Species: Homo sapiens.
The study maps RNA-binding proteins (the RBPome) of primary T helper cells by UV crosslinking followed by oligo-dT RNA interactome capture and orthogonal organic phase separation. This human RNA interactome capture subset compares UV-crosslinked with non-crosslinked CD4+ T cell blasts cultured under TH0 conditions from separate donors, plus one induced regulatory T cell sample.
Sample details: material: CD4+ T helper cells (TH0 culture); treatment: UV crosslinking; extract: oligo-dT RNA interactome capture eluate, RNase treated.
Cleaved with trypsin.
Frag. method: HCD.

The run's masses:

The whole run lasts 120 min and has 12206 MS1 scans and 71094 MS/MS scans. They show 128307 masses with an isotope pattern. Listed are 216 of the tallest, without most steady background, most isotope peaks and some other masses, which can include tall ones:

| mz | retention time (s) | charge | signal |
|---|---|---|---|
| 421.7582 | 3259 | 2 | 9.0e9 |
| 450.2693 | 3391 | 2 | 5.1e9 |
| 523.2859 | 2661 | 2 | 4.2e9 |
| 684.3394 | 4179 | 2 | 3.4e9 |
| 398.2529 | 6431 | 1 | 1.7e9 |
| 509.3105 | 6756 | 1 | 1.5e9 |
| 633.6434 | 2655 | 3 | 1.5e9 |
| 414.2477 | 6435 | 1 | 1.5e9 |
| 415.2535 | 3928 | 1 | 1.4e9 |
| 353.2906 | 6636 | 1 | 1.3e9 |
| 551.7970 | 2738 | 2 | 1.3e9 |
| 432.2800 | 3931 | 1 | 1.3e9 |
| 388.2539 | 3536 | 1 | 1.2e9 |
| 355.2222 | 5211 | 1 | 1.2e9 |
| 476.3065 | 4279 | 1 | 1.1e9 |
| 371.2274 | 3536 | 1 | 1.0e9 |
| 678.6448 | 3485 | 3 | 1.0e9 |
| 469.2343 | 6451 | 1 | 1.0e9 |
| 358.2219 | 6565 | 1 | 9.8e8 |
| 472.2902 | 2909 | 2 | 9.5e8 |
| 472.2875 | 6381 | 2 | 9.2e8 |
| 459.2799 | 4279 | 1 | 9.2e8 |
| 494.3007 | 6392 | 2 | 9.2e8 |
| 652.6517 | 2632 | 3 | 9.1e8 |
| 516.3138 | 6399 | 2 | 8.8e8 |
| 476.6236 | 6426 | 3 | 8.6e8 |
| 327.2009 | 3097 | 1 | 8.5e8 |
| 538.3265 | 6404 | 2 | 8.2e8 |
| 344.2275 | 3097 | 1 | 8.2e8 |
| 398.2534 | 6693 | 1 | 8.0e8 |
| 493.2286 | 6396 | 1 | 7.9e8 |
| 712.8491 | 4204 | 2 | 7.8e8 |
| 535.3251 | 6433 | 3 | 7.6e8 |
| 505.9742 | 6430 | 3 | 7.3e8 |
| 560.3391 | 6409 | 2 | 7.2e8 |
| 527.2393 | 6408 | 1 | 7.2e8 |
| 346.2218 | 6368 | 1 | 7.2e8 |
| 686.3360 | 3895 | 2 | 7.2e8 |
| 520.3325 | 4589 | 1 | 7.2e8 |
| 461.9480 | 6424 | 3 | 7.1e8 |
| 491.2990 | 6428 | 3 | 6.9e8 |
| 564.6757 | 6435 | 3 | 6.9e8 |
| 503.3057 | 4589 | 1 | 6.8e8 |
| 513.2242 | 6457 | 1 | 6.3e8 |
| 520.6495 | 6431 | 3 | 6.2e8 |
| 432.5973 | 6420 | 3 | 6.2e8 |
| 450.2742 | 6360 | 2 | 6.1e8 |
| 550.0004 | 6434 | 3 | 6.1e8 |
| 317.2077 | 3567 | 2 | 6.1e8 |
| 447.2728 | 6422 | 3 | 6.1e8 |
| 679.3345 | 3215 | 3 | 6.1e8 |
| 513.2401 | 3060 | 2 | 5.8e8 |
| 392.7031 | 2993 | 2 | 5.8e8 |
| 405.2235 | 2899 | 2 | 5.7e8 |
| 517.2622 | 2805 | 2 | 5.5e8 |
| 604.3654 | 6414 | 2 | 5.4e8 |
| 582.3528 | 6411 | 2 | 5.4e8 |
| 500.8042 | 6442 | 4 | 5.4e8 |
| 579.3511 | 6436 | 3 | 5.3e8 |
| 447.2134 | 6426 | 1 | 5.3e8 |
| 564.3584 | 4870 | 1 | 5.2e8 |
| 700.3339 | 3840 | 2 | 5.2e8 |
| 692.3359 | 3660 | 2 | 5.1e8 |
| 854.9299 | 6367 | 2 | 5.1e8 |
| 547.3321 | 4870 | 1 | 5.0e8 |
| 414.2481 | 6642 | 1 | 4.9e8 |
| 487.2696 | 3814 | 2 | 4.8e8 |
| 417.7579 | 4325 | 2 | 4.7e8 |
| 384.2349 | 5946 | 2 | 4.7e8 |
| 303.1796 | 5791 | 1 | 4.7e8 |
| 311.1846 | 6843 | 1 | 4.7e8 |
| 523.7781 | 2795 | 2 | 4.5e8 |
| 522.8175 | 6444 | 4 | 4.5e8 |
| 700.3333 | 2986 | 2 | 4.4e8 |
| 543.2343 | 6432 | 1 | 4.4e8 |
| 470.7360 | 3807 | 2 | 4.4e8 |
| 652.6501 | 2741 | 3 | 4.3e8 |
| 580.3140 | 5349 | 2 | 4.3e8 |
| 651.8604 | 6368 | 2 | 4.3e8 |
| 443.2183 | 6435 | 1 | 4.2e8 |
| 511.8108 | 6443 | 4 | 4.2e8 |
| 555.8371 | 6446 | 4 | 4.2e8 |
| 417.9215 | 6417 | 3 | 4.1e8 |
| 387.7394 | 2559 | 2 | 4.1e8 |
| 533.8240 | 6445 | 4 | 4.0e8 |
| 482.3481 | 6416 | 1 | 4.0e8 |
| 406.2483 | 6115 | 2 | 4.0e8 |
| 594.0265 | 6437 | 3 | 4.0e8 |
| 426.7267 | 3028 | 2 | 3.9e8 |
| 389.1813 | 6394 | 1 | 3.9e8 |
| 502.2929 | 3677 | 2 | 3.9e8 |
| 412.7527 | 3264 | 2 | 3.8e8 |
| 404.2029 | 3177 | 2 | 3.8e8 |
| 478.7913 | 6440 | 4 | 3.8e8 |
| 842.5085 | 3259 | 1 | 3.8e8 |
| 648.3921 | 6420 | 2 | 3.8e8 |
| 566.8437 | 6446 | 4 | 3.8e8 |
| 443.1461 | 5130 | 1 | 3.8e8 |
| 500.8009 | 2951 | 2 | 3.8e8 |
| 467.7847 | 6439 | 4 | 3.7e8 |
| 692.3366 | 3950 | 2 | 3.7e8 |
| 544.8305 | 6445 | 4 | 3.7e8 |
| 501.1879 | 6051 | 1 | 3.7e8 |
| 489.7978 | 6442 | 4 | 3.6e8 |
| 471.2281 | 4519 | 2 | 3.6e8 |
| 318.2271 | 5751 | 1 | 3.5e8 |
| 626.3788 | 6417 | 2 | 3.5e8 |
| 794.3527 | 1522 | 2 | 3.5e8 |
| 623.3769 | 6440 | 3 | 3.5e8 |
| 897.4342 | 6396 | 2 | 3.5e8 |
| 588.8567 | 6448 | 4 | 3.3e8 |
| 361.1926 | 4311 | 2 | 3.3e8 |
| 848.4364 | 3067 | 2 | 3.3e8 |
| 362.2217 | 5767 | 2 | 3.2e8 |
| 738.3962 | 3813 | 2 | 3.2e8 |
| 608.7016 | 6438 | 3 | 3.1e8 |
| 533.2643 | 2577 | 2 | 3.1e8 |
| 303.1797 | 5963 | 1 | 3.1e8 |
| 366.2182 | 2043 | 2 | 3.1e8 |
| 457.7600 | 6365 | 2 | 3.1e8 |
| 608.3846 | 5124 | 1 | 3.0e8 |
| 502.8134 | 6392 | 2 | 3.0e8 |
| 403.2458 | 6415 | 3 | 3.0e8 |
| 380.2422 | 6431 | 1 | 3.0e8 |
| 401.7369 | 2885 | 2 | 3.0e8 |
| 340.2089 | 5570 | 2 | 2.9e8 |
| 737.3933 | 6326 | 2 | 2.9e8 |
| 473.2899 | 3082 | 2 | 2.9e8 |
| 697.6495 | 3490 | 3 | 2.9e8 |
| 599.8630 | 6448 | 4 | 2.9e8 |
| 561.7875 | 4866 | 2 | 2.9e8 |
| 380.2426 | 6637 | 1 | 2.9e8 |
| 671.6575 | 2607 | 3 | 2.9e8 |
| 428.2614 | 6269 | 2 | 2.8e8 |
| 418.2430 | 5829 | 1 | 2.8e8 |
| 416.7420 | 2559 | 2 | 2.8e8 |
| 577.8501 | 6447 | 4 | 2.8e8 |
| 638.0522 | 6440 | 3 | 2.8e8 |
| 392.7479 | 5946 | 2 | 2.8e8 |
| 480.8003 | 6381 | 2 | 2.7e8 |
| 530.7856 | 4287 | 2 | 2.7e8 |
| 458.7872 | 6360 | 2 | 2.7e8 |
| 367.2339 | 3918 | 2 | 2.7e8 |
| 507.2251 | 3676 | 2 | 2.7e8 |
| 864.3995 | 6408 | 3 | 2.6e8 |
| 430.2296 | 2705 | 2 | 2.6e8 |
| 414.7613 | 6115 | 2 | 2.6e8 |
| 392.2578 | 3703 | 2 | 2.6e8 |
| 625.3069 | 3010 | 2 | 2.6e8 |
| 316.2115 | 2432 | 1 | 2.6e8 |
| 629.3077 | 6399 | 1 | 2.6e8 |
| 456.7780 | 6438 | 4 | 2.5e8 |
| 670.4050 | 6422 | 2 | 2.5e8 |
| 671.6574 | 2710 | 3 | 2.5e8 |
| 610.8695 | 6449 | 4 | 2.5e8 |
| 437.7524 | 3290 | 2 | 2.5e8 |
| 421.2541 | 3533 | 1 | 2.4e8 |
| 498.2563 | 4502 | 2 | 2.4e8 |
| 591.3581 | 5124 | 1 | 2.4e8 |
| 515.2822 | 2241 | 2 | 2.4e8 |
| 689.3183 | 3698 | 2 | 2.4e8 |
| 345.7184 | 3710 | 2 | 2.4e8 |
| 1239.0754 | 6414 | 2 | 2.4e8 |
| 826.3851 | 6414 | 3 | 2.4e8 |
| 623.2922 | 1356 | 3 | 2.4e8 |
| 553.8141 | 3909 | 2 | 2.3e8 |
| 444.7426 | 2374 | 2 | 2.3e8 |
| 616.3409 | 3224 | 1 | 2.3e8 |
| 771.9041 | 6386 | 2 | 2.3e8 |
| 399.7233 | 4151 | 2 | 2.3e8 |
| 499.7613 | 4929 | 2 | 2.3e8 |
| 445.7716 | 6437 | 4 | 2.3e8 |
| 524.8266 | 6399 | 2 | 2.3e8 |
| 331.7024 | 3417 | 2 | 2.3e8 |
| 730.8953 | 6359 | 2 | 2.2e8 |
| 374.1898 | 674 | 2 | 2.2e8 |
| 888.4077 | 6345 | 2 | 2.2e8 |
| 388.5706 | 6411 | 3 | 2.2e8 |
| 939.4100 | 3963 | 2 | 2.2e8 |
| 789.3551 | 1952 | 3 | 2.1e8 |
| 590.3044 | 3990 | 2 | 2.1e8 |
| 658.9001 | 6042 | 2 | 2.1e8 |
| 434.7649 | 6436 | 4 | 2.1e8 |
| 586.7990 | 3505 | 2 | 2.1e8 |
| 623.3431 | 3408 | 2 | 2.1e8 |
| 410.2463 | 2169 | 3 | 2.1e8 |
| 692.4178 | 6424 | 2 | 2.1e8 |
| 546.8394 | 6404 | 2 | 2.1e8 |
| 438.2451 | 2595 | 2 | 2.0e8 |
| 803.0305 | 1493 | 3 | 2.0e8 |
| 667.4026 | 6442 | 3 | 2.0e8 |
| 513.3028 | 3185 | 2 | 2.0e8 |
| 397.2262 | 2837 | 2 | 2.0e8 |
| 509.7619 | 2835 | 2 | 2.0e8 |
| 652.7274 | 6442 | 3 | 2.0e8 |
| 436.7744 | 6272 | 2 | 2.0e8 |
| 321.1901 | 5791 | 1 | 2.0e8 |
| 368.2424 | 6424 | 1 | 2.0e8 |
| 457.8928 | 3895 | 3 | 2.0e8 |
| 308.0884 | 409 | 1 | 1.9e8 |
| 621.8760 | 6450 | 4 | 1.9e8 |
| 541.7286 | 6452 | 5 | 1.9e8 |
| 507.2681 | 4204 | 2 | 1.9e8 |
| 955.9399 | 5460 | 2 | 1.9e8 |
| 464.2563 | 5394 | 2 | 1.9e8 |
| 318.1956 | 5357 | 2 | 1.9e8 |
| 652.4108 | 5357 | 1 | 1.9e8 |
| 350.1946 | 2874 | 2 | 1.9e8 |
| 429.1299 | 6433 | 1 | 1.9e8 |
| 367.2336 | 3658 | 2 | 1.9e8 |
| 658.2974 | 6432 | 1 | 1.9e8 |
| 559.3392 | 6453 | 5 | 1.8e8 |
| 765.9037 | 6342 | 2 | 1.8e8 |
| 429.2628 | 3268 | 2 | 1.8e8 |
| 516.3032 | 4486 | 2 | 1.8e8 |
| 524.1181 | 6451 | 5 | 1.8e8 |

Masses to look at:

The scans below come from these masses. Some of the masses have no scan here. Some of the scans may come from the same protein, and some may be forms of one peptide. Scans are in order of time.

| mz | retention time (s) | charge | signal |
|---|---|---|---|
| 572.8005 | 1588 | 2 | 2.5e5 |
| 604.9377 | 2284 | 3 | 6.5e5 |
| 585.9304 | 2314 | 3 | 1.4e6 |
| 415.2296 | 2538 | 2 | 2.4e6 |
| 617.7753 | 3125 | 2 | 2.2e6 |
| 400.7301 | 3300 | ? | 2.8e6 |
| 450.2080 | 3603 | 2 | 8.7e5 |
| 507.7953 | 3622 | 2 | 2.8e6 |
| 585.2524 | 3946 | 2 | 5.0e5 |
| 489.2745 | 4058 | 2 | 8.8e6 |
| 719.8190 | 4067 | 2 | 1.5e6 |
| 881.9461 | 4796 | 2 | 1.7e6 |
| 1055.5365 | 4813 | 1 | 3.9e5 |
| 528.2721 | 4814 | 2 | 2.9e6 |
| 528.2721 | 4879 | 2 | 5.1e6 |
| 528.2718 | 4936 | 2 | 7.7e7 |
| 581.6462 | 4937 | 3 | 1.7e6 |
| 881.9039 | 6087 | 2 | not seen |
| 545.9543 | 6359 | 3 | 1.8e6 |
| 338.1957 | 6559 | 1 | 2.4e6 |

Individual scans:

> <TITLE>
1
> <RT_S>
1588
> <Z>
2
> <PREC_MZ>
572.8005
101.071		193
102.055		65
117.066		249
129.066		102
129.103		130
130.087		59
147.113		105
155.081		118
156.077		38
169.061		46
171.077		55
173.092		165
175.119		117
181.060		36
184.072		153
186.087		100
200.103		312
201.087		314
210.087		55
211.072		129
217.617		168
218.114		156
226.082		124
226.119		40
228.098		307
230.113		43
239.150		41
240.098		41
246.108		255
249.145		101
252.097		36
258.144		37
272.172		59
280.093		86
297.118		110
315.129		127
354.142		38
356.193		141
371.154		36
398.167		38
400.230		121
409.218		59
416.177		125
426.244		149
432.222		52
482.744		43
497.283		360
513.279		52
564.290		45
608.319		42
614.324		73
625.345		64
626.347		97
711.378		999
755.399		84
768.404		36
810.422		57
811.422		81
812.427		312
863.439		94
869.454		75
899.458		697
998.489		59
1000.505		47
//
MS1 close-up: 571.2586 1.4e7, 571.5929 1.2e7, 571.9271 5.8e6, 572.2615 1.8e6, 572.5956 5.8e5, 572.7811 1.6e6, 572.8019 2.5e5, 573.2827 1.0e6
Interpretation: VRIEAE[+57.0215]NEK
How sure: 20%
Not ruled out: VRIE[+57.0215]AENEK (prob. 15%); none of these (prob. 65%)
Assignments (best match):
| m/z | ion |
|---|---|
| 102.055 | imm E |
| 129.103 | y1-H2O |
| 130.087 | y1-NH3 |
| 147.113 | y1 |
| 239.150 | b2-NH3 |
| 258.144 | y2-H2O |
| 564.290 | precursor-NH3++ |
| 755.399 | b6 |
| 869.454 | b7 |
| 998.489 | b8 |

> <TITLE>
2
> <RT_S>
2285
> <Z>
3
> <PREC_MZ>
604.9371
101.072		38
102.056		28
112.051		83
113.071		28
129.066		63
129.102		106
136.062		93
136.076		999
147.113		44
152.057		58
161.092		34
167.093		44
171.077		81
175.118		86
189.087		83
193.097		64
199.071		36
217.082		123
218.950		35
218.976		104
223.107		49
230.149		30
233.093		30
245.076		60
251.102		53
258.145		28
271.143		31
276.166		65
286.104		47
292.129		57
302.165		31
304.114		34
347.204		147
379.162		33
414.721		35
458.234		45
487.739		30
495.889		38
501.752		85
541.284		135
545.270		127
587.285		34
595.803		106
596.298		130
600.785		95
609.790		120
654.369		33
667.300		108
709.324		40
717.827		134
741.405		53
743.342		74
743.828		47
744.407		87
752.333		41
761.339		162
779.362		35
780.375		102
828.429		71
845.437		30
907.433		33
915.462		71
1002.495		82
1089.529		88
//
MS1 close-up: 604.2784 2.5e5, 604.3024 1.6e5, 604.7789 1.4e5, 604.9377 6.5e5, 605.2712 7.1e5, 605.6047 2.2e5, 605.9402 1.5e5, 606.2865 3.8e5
Interpretation: AGYSTDESSSSSLH[+57.0215]ATR
How sure: 90%
Not ruled out: none close
Assignments:
| m/z | ion |
|---|---|
| 101.072 | a2 |
| 102.056 | imm E |
| 129.066 | b2 |
| 136.076 | imm Y |
| 161.092 | internal ST-CO |
| 171.077 | internal ST-H2O |
| 175.118 | y1 |
| 189.087 | internal ST |
| 199.071 | internal TD-H2O |
| 217.082 | internal TD |
| 223.107 | internal YS-CO |
| 233.093 | internal YS-H2O |
| 245.076 | internal DE |
| 251.102 | internal YS |
| 271.143 | y4++ |
| 276.166 | y2 |
| 286.104 | internal STD-H2O |
| 292.129 | b3 |
| 304.114 | internal STD |
| 347.204 | y3 |
| 379.162 | b4 |
| 414.721 | y7++ |
| 458.234 | y8++ |
| 501.752 | y9++ |
| 541.284 | y4 |
| 545.270 | y10++ |
| 600.785 | y11-H2O++ |
| 609.790 | y11++ |
| 654.369 | y5 |
| 667.300 | y12++ |
| 709.324 | y13-NH3++ |
| 717.827 | y13++ |
| 741.405 | y6 |
| 752.333 | y14-H2O++ |
| 761.339 | y14++ |
| 828.429 | y7 |
| 915.462 | y8 |
| 1002.495 | y9 |
| 1089.529 | y10 |

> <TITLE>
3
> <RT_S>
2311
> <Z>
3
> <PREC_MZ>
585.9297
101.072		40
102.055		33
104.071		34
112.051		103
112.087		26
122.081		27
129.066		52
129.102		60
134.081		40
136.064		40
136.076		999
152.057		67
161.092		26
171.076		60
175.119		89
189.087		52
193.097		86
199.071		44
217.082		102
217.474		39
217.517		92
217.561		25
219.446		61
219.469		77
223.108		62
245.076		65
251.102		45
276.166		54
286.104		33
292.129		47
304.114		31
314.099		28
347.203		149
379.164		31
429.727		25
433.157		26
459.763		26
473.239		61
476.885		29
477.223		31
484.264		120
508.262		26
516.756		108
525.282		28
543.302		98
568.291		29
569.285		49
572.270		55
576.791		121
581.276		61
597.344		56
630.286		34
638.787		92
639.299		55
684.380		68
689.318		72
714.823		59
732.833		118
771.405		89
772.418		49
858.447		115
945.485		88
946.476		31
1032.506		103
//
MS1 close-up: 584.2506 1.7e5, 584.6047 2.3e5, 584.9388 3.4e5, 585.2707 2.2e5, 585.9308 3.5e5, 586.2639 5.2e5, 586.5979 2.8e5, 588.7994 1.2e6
Compared with scan 2, the neutral mass is about 57.02 Da lighter. Recurring here: that scan's b2, b3, b4, y1, y2 and y3. Moved by the same mass: that scan's y4 to 484.264, y5 to 597.344, y6 to 684.380, y7 to 771.405, y8 to 858.447.
Interpretation: AGYSTDESSSSSLHATR
How sure: 99%
Not ruled out: none close
Assignments:
| m/z | ion |
|---|---|
| 101.072 | a2 |
| 102.055 | imm E |
| 112.087 | imm R-NH3 |
| 129.066 | b2 |
| 136.076 | imm Y |
| 161.092 | internal ST-CO |
| 171.076 | internal ST-H2O |
| 175.119 | y1 |
| 189.087 | internal ST |
| 199.071 | internal TD-H2O |
| 217.082 | internal TD |
| 223.108 | internal YS-CO |
| 245.076 | internal DE |
| 251.102 | internal YS |
| 276.166 | y2 |
| 286.104 | internal STD-H2O |
| 292.129 | b3 |
| 304.114 | internal STD |
| 347.203 | y3 |
| 379.164 | b4 |
| 429.727 | y8++ |
| 433.157 | internal STDE |
| 473.239 | y9++ |
| 484.264 | y4 |
| 516.756 | y10++ |
| 572.270 | y11-H2O++ |
| 581.276 | y11++ |
| 597.344 | y5 |
| 630.286 | y12-NH3++ |
| 638.787 | y12++ |
| 684.380 | y6 |
| 689.318 | y13++ |
| 732.833 | y14++ |
| 771.405 | y7 |
| 858.447 | y8 |
| 945.485 | y9 |
| 1032.506 | y10 |

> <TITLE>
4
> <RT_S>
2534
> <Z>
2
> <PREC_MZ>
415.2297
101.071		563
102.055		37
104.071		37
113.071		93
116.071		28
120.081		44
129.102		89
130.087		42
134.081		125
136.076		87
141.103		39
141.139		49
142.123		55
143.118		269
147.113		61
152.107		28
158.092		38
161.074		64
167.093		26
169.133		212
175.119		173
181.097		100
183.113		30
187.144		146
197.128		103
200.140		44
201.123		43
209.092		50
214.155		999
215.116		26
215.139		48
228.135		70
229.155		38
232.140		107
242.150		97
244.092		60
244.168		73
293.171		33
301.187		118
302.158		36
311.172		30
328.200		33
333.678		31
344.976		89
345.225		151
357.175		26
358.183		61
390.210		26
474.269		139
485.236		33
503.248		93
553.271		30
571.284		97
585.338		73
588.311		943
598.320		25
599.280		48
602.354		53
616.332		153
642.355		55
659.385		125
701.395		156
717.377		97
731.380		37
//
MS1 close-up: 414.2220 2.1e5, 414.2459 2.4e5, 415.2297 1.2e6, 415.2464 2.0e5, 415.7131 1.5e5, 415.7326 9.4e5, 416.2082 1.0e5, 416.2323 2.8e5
Interpretation: [+57.0215]-ALNELGR
How sure: 85%
Not ruled out: none of these (prob. 15%)
Assignments:
| m/z | ion |
|---|---|
| 101.071 | a1 |
| 102.055 | imm E |
| 158.092 | y1-NH3 |
| 175.119 | y1 |
| 200.140 | internal LN-CO |
| 214.155 | a2 |
| 215.116 | y2-NH3 |
| 228.135 | internal LN |
| 232.140 | y2 |
| 242.150 | b2 |
| 244.092 | internal NE |
| 328.200 | a3 |
| 345.225 | y3 |
| 357.175 | internal LNE |
| 474.269 | y4 |
| 485.236 | b4 |
| 571.284 | y5-NH3 |
| 588.311 | y5 |
| 598.320 | b5 |
| 701.395 | y6 |

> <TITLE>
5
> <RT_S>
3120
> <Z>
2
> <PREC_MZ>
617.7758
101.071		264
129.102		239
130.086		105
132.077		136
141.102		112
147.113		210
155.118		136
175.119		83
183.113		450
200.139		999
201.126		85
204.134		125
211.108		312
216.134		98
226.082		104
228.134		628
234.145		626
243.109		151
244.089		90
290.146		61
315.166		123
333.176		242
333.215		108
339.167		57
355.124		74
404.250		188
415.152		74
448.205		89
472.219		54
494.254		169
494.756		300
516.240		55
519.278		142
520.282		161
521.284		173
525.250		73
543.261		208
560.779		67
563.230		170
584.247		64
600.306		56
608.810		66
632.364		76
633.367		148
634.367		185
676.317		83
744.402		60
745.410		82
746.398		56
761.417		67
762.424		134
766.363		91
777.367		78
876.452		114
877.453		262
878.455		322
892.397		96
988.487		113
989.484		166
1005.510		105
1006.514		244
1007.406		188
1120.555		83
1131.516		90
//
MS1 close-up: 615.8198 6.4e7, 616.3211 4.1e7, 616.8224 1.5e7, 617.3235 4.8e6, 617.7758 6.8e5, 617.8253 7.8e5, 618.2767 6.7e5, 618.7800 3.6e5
Interpretation: NLDDTIDDE[+57.0215]K
How sure: 75%
Not ruled out: none of these (prob. 25%)
Assignments:
| m/z | ion |
|---|---|
| 129.102 | y1-H2O |
| 130.086 | y1-NH3 |
| 147.113 | y1 |
| 200.139 | a2 |
| 211.108 | b2-NH3 |
| 228.134 | b2 |
| 315.166 | a3 |
| 333.176 | y2 |
| 448.205 | y3 |
| 563.230 | y4 |
| 676.317 | y5 |
| 777.367 | y6 |
| 892.397 | y7 |
| 1007.406 | y8 |

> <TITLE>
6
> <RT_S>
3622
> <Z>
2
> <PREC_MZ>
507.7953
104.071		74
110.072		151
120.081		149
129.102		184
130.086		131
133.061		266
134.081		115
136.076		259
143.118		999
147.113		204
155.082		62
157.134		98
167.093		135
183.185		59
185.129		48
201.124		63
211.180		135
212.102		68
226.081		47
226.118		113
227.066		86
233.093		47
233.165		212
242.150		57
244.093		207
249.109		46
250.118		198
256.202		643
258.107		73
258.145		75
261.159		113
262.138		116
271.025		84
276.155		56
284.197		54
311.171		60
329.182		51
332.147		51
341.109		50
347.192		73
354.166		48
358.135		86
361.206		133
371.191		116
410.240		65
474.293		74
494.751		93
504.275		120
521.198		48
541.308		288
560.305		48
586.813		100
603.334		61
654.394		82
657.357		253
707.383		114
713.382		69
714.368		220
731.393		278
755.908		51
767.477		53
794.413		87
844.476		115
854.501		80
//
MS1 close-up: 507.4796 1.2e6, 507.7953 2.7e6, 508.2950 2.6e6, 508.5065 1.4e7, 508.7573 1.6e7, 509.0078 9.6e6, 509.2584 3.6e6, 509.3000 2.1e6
Interpretation: [+57.0215]-LIQEIVDK
How sure: 85%
Not ruled out: none of these (prob. 15%)
Assignments:
| m/z | ion |
|---|---|
| 129.102 | y1-H2O |
| 130.086 | y1-NH3 |
| 143.118 | a1 |
| 147.113 | y1 |
| 242.150 | internal IQ |
| 256.202 | a2 |
| 258.107 | internal QE |
| 262.138 | y2 |
| 284.197 | b2 |
| 361.206 | y3 |
| 371.191 | internal IQE |
| 474.293 | y4 |
| 603.334 | y5 |
| 713.382 | y6-H2O |
| 714.368 | y6-NH3 |
| 731.393 | y6 |
| 844.476 | y7 |

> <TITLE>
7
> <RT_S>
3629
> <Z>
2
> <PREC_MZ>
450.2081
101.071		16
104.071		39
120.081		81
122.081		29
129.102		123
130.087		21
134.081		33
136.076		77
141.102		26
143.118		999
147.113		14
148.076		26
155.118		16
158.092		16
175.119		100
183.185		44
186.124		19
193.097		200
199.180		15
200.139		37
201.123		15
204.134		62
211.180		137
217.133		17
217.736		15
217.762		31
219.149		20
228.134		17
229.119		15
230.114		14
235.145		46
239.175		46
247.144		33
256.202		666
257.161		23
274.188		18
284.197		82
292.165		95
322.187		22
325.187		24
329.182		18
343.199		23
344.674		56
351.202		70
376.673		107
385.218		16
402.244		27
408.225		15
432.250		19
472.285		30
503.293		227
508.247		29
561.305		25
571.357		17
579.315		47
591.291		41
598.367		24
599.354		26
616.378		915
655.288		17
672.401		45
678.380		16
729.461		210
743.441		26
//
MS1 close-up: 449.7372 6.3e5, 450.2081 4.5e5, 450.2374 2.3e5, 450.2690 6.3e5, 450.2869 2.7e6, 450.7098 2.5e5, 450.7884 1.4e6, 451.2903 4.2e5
Interpretation: FPM[+15.9949]GEFR
How sure: 90%
Not ruled out: none close
Assignments:
| m/z | ion |
|---|---|
| 120.081 | imm F |
| 158.092 | y1-NH3 |
| 175.119 | y1 |
| 217.133 | a2 |
| 322.187 | y2 |
| 344.674 | y6-CH4SO++ |
| 376.673 | y6++ |
| 508.247 | y4 |
| 591.291 | y5-CH4SO |
| 655.288 | y5 |

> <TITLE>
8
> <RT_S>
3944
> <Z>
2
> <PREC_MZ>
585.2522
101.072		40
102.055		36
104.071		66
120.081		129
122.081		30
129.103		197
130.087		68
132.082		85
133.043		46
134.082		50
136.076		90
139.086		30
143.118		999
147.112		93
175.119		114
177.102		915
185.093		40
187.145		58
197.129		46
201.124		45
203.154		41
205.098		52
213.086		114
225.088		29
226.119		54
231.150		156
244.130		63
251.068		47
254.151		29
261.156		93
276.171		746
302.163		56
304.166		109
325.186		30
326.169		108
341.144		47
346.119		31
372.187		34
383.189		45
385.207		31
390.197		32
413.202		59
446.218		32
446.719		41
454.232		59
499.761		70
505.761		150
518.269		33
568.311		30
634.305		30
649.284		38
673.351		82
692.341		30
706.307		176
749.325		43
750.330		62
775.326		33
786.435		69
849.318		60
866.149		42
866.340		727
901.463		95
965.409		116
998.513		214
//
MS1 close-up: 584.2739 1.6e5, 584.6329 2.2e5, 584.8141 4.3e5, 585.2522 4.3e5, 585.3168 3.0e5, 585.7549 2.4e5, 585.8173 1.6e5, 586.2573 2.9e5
Interpretation: [+57.0215]-FVC[+57.0215]GQC[+57.0215]WR
How sure: 85%
Not ruled out: none of these (prob. 15%)
Assignments:
| m/z | ion |
|---|---|
| 101.072 | imm Q |
| 120.081 | imm F |
| 133.043 | imm C(cam) |
| 175.119 | y1 |
| 177.102 | a1 |
| 205.098 | b1 |
| 276.171 | a2 |
| 304.166 | b2 |
| 346.119 | internal C[+57.0215]GQ |
| 706.307 | y5 |
| 849.318 | y6-NH3 |
| 866.340 | y6 |
| 965.409 | y7 |

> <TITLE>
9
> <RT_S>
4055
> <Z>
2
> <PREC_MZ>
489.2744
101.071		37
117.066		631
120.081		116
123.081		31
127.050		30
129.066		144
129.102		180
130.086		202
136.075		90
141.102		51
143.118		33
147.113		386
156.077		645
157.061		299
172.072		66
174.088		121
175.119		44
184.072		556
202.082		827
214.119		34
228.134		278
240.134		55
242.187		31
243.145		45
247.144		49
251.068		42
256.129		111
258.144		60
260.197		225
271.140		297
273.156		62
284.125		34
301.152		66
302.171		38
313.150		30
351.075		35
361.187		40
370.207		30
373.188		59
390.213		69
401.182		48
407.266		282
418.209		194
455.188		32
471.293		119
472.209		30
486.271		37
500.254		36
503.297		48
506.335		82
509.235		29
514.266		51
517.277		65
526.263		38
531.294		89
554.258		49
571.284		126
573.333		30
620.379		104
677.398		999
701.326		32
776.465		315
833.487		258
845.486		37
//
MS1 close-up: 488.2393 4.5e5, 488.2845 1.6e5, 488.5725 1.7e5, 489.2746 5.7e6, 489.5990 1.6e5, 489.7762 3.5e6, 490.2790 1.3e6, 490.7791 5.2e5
Interpretation: [+57.0215]-SGVGNVFIK
How sure: 85%
Not ruled out: none of these (prob. 15%)
Assignments:
| m/z | ion |
|---|---|
| 117.066 | a1 |
| 120.081 | imm F |
| 129.102 | y1-H2O |
| 130.086 | y1-NH3 |
| 147.113 | y1 |
| 172.072 | internal GN |
| 174.088 | a2 |
| 184.072 | b2-H2O |
| 202.082 | b2 |
| 214.119 | internal NV |
| 242.187 | y2-H2O |
| 247.144 | internal VF |
| 260.197 | y2 |
| 271.140 | internal VGN |
| 273.156 | a3 |
| 301.152 | b3 |
| 361.187 | internal NVF |
| 370.207 | internal VGNV |
| 407.266 | y3 |
| 418.209 | internal GNVF |
| 455.188 | b5-NH3 |
| 472.209 | b5 |
| 506.335 | y4 |
| 554.258 | b6-NH3 |
| 571.284 | b6 |
| 620.379 | y5 |
| 677.398 | y6 |
| 701.326 | b7-NH3 |
| 776.465 | y7 |
| 833.487 | y8 |

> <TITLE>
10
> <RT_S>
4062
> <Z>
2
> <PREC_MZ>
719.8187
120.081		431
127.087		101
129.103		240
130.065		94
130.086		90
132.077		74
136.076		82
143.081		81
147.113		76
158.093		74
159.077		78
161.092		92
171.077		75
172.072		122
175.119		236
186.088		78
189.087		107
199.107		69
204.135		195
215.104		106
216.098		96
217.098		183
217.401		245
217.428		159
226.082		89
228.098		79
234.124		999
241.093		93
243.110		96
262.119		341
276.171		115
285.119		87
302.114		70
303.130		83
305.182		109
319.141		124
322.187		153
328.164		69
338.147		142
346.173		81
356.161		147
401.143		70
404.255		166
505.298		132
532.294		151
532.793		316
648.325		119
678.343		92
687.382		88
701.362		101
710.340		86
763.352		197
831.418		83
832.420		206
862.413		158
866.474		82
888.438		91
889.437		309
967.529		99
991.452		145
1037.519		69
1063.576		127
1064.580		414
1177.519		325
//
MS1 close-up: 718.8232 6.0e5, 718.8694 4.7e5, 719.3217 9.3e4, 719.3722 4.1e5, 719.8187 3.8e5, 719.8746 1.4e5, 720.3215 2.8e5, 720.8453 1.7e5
Interpretation: NFGEEVDDE[+57.0215]SLK
How sure: 35%
Not ruled out: NFGEEVDD[+57.0215]ESLK (prob. 25%); none of these (prob. 40%)
Assignments (best match):
| m/z | ion |
|---|---|
| 120.081 | imm F |
| 129.103 | y1-H2O |
| 130.086 | y1-NH3 |
| 147.113 | y1 |
| 234.124 | a2 |
| 262.119 | b2 |
| 302.114 | b3-NH3 |
| 319.141 | b3 |
| 648.325 | y5 |
| 763.352 | y6 |
| 862.413 | y7 |
| 991.452 | y8 |
| 1177.519 | y10 |

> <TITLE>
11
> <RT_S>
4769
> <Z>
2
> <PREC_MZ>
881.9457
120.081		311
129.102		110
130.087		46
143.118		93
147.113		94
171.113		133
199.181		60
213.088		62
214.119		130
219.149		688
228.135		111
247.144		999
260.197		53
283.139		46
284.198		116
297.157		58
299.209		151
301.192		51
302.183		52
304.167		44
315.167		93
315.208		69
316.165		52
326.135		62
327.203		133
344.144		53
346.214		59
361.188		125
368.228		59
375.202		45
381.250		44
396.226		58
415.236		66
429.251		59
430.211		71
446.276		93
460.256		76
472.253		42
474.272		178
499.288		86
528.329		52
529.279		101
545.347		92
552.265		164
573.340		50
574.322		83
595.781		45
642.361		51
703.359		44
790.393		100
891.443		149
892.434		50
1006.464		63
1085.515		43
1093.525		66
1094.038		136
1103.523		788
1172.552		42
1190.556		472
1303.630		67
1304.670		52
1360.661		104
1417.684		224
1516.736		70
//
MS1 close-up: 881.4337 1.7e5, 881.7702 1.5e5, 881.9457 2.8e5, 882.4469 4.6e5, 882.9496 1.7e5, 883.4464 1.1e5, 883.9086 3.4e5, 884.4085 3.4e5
Interpretation: VFVGGLSPDTSEE[+57.0215]QIK
How sure: 50%
Not ruled out: VFVGGLSPDTSE[+57.0215]EQIK (prob. 20%); none of these (prob. 30%)
Assignments (best match):
| m/z | ion |
|---|---|
| 120.081 | imm F |
| 129.102 | y1-H2O |
| 130.087 | y1-NH3 |
| 143.118 | internal GL-CO |
| 147.113 | y1 |
| 171.113 | internal GL |
| 213.088 | internal PD |
| 214.119 | internal VGG |
| 219.149 | a2 |
| 228.135 | internal GGL |
| 247.144 | b2 |
| 260.197 | y2 |
| 304.167 | internal FVG |
| 315.167 | internal GGLS |
| 327.203 | internal VGGL |
| 346.214 | b3 |
| 361.188 | internal FVGG |
| 460.256 | b5 |
| 545.347 | a6 |
| 552.265 | y9++ |
| 573.340 | b6 |
| 574.322 | y4 |
| 595.781 | y10++ |
| 642.361 | b7-H2O |
| 703.359 | y5 |
| 790.393 | y6 |
| 891.443 | y7 |
| 1006.464 | y8 |
| 1085.515 | y9-H2O |
| 1103.523 | y9 |
| 1172.552 | y10-H2O |
| 1190.556 | y10 |
| 1303.630 | y11 |
| 1360.661 | y12 |
| 1417.684 | y13 |

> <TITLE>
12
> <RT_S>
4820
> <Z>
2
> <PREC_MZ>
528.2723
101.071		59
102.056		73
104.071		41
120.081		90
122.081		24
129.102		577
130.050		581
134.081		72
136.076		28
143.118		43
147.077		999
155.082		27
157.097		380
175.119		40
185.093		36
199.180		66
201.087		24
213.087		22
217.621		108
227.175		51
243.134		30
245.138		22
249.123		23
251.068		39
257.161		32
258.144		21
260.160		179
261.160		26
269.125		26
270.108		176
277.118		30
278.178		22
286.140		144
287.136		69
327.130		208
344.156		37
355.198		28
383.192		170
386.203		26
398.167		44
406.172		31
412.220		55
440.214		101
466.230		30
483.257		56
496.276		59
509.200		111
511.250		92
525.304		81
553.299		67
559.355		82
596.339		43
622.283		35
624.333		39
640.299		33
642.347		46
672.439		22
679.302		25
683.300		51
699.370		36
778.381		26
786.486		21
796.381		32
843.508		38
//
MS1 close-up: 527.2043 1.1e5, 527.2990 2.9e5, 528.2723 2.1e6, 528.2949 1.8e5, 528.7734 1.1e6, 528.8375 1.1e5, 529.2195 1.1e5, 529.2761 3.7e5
Interpretation: GVEAGPD[+57.0215]LLQ
How sure: 90%
Not ruled out: none close
Assignments:
| m/z | ion |
|---|---|
| 101.071 | imm Q |
| 102.056 | imm E |
| 129.102 | a2 |
| 130.050 | y1-NH3 |
| 147.077 | y1 |
| 155.082 | internal GP |
| 157.097 | b2 |
| 199.180 | internal LL-CO |
| 201.087 | internal EA |
| 227.175 | internal LL |
| 243.134 | y2-NH3 |
| 258.144 | a3 |
| 260.160 | y2 |
| 270.108 | internal PD[+57.0215] |
| 286.140 | b3 |
| 327.130 | internal GPD[+57.0215] |
| 383.192 | internal PD[+57.0215]L |
| 398.167 | internal AGPD[+57.0215] |
| 440.214 | internal GPD[+57.0215]L |
| 483.257 | a6 |
| 496.276 | internal PD[+57.0215]LL |
| 511.250 | b6 |
| 624.333 | y5-H2O |
| 642.347 | y5 |
| 683.300 | b7 |
| 699.370 | y6 |
| 778.381 | b8-H2O |
| 796.381 | b8 |

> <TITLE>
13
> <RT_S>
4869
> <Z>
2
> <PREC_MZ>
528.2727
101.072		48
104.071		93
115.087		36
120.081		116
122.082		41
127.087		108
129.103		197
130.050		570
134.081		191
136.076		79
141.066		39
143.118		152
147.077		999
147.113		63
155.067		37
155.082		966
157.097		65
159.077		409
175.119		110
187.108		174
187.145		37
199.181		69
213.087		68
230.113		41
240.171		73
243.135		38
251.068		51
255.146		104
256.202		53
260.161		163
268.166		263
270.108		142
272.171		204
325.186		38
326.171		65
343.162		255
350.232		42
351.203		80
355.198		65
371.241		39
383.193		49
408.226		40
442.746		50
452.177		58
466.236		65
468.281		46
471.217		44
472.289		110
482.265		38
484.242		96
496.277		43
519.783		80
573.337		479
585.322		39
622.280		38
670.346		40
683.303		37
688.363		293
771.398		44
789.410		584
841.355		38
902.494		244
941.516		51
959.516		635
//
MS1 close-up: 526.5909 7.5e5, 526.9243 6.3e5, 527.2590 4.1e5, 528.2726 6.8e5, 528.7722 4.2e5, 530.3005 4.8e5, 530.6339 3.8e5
The same precursor as scan 12. A modification may sit on another residue here, which would move the fragments between the two sites. Recurring here: scan 12's b2, b7, y1 and y2.
Interpretation: GVE[+57.0215]AGPDLLQ
How sure: 70%
Not ruled out: [+57.0215]-GVEAGPDLLQ (prob. 20%)
Assignments (best match):
| m/z | ion |
|---|---|
| 101.072 | imm Q |
| 129.103 | a2 |
| 130.050 | y1-NH3 |
| 147.077 | y1 |
| 157.097 | b2 |
| 243.135 | y2-NH3 |
| 260.161 | y2 |
| 270.108 | internal GPD |
| 326.171 | internal PDL |
| 343.162 | b3 |
| 383.193 | internal GPDL |
| 471.217 | b5 |
| 585.322 | y5 |
| 683.303 | b7 |

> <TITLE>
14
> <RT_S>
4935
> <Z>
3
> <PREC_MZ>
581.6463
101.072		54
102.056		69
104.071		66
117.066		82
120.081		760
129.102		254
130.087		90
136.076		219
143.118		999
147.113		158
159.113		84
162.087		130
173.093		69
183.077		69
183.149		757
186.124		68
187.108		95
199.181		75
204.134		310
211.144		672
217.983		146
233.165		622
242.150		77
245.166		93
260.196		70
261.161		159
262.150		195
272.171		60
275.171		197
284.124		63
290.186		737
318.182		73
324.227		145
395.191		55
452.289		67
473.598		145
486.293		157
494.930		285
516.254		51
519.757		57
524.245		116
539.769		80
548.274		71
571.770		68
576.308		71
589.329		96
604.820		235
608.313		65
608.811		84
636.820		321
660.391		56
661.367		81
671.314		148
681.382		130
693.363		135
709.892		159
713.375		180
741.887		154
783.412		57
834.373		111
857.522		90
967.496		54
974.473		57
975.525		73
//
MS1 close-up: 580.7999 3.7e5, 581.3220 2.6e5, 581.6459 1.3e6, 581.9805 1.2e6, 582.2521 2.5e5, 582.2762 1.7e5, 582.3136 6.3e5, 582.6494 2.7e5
Interpretation: LFPLIQTM[+15.9949]H[+57.0215]SNLAGK
How sure: 75%
Not ruled out: none of these (prob. 25%)
Assignments:
| m/z | ion |
|---|---|
| 101.072 | imm Q |
| 120.081 | imm F |
| 129.102 | y1-H2O |
| 130.087 | y1-NH3 |
| 147.113 | y1 |
| 186.124 | y2-H2O |
| 187.108 | y2-NH3 |
| 204.134 | y2 |
| 233.165 | a2 |
| 242.150 | internal LAG |
| 261.161 | b2 |
| 275.171 | y3 |
| 324.227 | internal PLI |
| 452.289 | internal PLIQ |
| 494.930 | y13+++ |
| 516.254 | y9++ |
| 571.770 | y10-NH3++ |
| 589.329 | y6 |
| 604.820 | y11-CH4SO++ |
| 636.820 | y11++ |
| 661.367 | y12-CH4SO++ |
| 693.363 | y12++ |
| 709.892 | y13-CH4SO++ |
| 741.887 | y13++ |
| 783.412 | y7 |
| 967.496 | y9-CH4SO |

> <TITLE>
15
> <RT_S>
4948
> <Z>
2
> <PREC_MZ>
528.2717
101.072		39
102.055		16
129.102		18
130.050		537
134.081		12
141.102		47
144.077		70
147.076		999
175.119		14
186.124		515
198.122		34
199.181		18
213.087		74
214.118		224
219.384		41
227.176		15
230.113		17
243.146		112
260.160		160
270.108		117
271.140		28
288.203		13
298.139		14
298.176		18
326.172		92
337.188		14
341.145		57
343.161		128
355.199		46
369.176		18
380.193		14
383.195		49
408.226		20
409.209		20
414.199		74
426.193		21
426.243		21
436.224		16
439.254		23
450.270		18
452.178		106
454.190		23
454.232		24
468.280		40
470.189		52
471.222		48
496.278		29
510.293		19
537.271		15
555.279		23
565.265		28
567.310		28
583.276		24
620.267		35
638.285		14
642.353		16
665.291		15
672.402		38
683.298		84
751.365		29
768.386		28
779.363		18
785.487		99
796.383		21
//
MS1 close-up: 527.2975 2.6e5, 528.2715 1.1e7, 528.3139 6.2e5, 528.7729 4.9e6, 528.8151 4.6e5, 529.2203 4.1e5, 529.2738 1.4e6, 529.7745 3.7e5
Same precursor as scan 12, but 2 min later. A modification may sit on another residue here, which would move the fragments between the two sites. Shared peaks include that scan's b7, b8, y1 and y2.
Interpretation: [+57.0215]-GVEAGPDLLQ
How sure: 70%
Not ruled out: none of these (prob. 30%)
Assignments:
| m/z | ion |
|---|---|
| 101.072 | imm Q |
| 102.055 | imm E |
| 130.050 | y1-NH3 |
| 147.076 | y1 |
| 186.124 | a2 |
| 199.181 | internal LL-CO |
| 213.087 | internal PD |
| 214.118 | b2 |
| 227.176 | internal LL |
| 260.160 | y2 |
| 270.108 | internal GPD |
| 326.172 | internal PDL |
| 341.145 | internal AGPD |
| 343.161 | b3 |
| 383.195 | internal GPDL |
| 414.199 | b4 |
| 439.254 | internal PDLL |
| 471.222 | b5 |
| 567.310 | y5-H2O |
| 665.291 | b7-H2O |
| 683.298 | b7 |
| 768.386 | a8 |
| 796.383 | b8 |

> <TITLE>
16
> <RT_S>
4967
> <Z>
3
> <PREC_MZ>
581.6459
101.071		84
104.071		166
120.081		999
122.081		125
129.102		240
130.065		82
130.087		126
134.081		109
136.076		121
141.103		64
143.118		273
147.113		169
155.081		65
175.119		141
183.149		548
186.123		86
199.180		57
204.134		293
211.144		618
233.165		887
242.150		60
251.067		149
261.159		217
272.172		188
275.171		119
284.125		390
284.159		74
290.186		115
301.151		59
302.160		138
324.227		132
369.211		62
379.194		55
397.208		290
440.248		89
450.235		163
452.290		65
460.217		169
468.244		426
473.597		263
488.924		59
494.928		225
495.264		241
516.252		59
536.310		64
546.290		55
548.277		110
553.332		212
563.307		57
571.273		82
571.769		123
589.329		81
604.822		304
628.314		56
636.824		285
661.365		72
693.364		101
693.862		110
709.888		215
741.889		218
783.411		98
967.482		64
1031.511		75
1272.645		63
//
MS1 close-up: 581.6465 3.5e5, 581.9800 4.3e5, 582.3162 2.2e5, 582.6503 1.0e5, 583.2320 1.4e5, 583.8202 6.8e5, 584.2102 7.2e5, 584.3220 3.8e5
Interpretation: LFPLIQTM[+15.9949]H[+57.0215]SNLAGK
How sure: 75%
Not ruled out: none of these (prob. 25%)
Assignments:
| m/z | ion |
|---|---|
| 101.071 | imm Q |
| 120.081 | imm F |
| 129.102 | y1-H2O |
| 130.087 | y1-NH3 |
| 147.113 | y1 |
| 186.123 | y2-H2O |
| 204.134 | y2 |
| 233.165 | a2 |
| 242.150 | internal LAG |
| 261.159 | b2 |
| 275.171 | y3 |
| 324.227 | internal PLI |
| 452.290 | internal PLIQ |
| 494.928 | y13+++ |
| 495.264 | y13+++ isotope |
| 516.252 | y9++ |
| 553.332 | internal PLIQT |
| 571.273 | y10-H2O++ |
| 571.769 | y10-NH3++ |
| 589.329 | y6 |
| 604.822 | y11-CH4SO++ |
| 628.314 | y11-NH3++ |
| 636.824 | y11++ |
| 661.365 | y12-CH4SO++ |
| 693.364 | y12++ |
| 693.862 | y12++ isotope |
| 709.888 | y13-CH4SO++ |
| 741.889 | y13++ |
| 783.411 | y7 |
| 1272.645 | y11 |

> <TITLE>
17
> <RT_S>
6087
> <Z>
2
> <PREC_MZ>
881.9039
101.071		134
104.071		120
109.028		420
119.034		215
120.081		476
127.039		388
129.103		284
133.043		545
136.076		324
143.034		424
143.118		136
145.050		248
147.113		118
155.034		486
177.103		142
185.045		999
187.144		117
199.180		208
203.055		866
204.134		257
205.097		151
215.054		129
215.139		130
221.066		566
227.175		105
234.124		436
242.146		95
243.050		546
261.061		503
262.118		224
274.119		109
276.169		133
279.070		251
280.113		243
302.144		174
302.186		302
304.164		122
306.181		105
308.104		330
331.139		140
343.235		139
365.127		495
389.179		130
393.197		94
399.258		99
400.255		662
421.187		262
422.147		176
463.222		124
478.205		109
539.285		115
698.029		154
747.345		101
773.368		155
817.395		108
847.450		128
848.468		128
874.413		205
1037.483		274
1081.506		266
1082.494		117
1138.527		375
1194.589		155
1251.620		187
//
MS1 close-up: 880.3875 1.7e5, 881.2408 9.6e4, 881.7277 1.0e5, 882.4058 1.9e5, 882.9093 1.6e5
Interpretation: GFC[+57.0215]FITYTDE[+57.0215]EPVK
How sure: 25%
Not ruled out: GFC[+57.0215]FITYTDEE[+57.0215]PVK (prob. 25%); GFC[+57.0215]FITYTD[+57.0215]EEPVK (prob. 15%); none of these (prob. 35%)
Assignments (best match):
| m/z | ion |
|---|---|
| 120.081 | imm F |
| 129.103 | y1-H2O |
| 133.043 | imm C(cam) |
| 136.076 | imm Y |
| 147.113 | y1 |
| 177.103 | a2 |
| 205.097 | b2 |
| 343.235 | y3 |
| 365.127 | b3 |
| 773.368 | y6 |
| 874.413 | y7 |
| 1037.483 | y8 |
| 1138.527 | y9 |
| 1251.620 | y10 |

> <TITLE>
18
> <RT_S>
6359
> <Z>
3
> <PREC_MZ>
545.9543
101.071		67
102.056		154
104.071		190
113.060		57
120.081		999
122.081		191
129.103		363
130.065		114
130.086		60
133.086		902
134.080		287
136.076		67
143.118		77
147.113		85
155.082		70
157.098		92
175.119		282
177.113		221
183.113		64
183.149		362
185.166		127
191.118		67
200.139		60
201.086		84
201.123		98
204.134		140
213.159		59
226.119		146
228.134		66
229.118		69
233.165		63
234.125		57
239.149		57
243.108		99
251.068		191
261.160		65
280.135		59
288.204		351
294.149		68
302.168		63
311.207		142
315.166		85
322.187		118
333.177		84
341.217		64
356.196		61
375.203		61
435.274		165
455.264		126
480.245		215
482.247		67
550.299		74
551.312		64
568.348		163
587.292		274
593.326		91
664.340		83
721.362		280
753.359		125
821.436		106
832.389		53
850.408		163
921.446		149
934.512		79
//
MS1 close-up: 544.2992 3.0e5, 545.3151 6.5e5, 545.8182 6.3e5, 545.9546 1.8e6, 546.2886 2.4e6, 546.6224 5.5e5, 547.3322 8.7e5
Interpretation: LVQNLFAEGNDLFR
How sure: 99%
Not ruled out: none close
Assignments:
| m/z | ion |
|---|---|
| 101.071 | imm Q |
| 102.056 | imm E |
| 120.081 | imm F |
| 175.119 | y1 |
| 185.166 | a2 |
| 213.159 | b2 |
| 322.187 | y2 |
| 341.217 | b3 |
| 356.196 | internal QNL |
| 375.203 | internal NLF |
| 435.274 | y3 |
| 455.264 | b4 |
| 550.299 | y4 |
| 551.312 | b5-NH3 |
| 568.348 | b5 |
| 664.340 | y5 |
| 721.362 | y6 |
| 832.389 | y7-H2O |
| 850.408 | y7 |
| 921.446 | y8 |

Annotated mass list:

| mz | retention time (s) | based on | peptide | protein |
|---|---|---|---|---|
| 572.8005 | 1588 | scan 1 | VRIEAE[+57.0215]NEK (only a guess) | FMR1, if the peptide is right |
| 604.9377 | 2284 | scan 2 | AGYSTDESSSSSLH[+57.0215]ATR | FXR2 |
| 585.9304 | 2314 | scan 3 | AGYSTDESSSSSLHATR | FXR2 |
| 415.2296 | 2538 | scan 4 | [+57.0215]-ALNELGR | ZC3H7B |
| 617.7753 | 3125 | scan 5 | NLDDTIDDE[+57.0215]K (uncertain) | PABPC4 (or a close relative), if the peptide is right |
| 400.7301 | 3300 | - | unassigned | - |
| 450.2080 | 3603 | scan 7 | FPM[+15.9949]GEFR | ZC3H7B |
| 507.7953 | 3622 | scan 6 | [+57.0215]-LIQEIVDK | FMR1 |
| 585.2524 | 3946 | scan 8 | [+57.0215]-FVC[+57.0215]GQC[+57.0215]WR | ZC3H7B |
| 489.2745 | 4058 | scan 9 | [+57.0215]-SGVGNVFIK | PABPC4 (or a close relative) |
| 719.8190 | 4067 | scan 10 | NFGEEVDDE[+57.0215]SLK (only a guess) | PABPC4, if the peptide is right |
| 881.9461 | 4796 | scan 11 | VFVGGLSPDTSEE[+57.0215]QIK (uncertain) | HNRNPDL, if the peptide is right |
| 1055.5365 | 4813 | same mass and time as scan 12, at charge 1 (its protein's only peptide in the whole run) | GVEAGPD[+57.0215]LLQ | SYNCRIP (or a close relative) (rests on one peptide) |
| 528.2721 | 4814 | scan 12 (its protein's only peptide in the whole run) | GVEAGPD[+57.0215]LLQ | SYNCRIP (or a close relative) (rests on one peptide) |
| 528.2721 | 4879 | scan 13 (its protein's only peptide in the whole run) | GVE[+57.0215]AGPDLLQ (site uncertain) | SYNCRIP (or a close relative) (rests on one peptide) |
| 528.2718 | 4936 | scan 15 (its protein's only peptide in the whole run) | [+57.0215]-GVEAGPDLLQ (uncertain) | SYNCRIP (or a close relative), if the peptide is right (rests on one peptide) |
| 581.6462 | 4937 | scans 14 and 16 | LFPLIQTM[+15.9949]H[+57.0215]SNLAGK (uncertain) | PABPC4, if the peptide is right |
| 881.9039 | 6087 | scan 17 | GFC[+57.0215]FITYTDE[+57.0215]EPVK (only a guess) | HNRNPDL, if the peptide is right |
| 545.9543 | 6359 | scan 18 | LVQNLFAEGNDLFR | ZC3H7B |
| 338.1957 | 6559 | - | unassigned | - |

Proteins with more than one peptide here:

- Scans 4, 7, 8 and 18: 4 peptides of Zinc finger CCCH domain-containing protein 7B (ZC3H7B, Q9UGR2). These scans cover residues 35-48, 125-131, 695-702 and 884-890 of its 977 residues.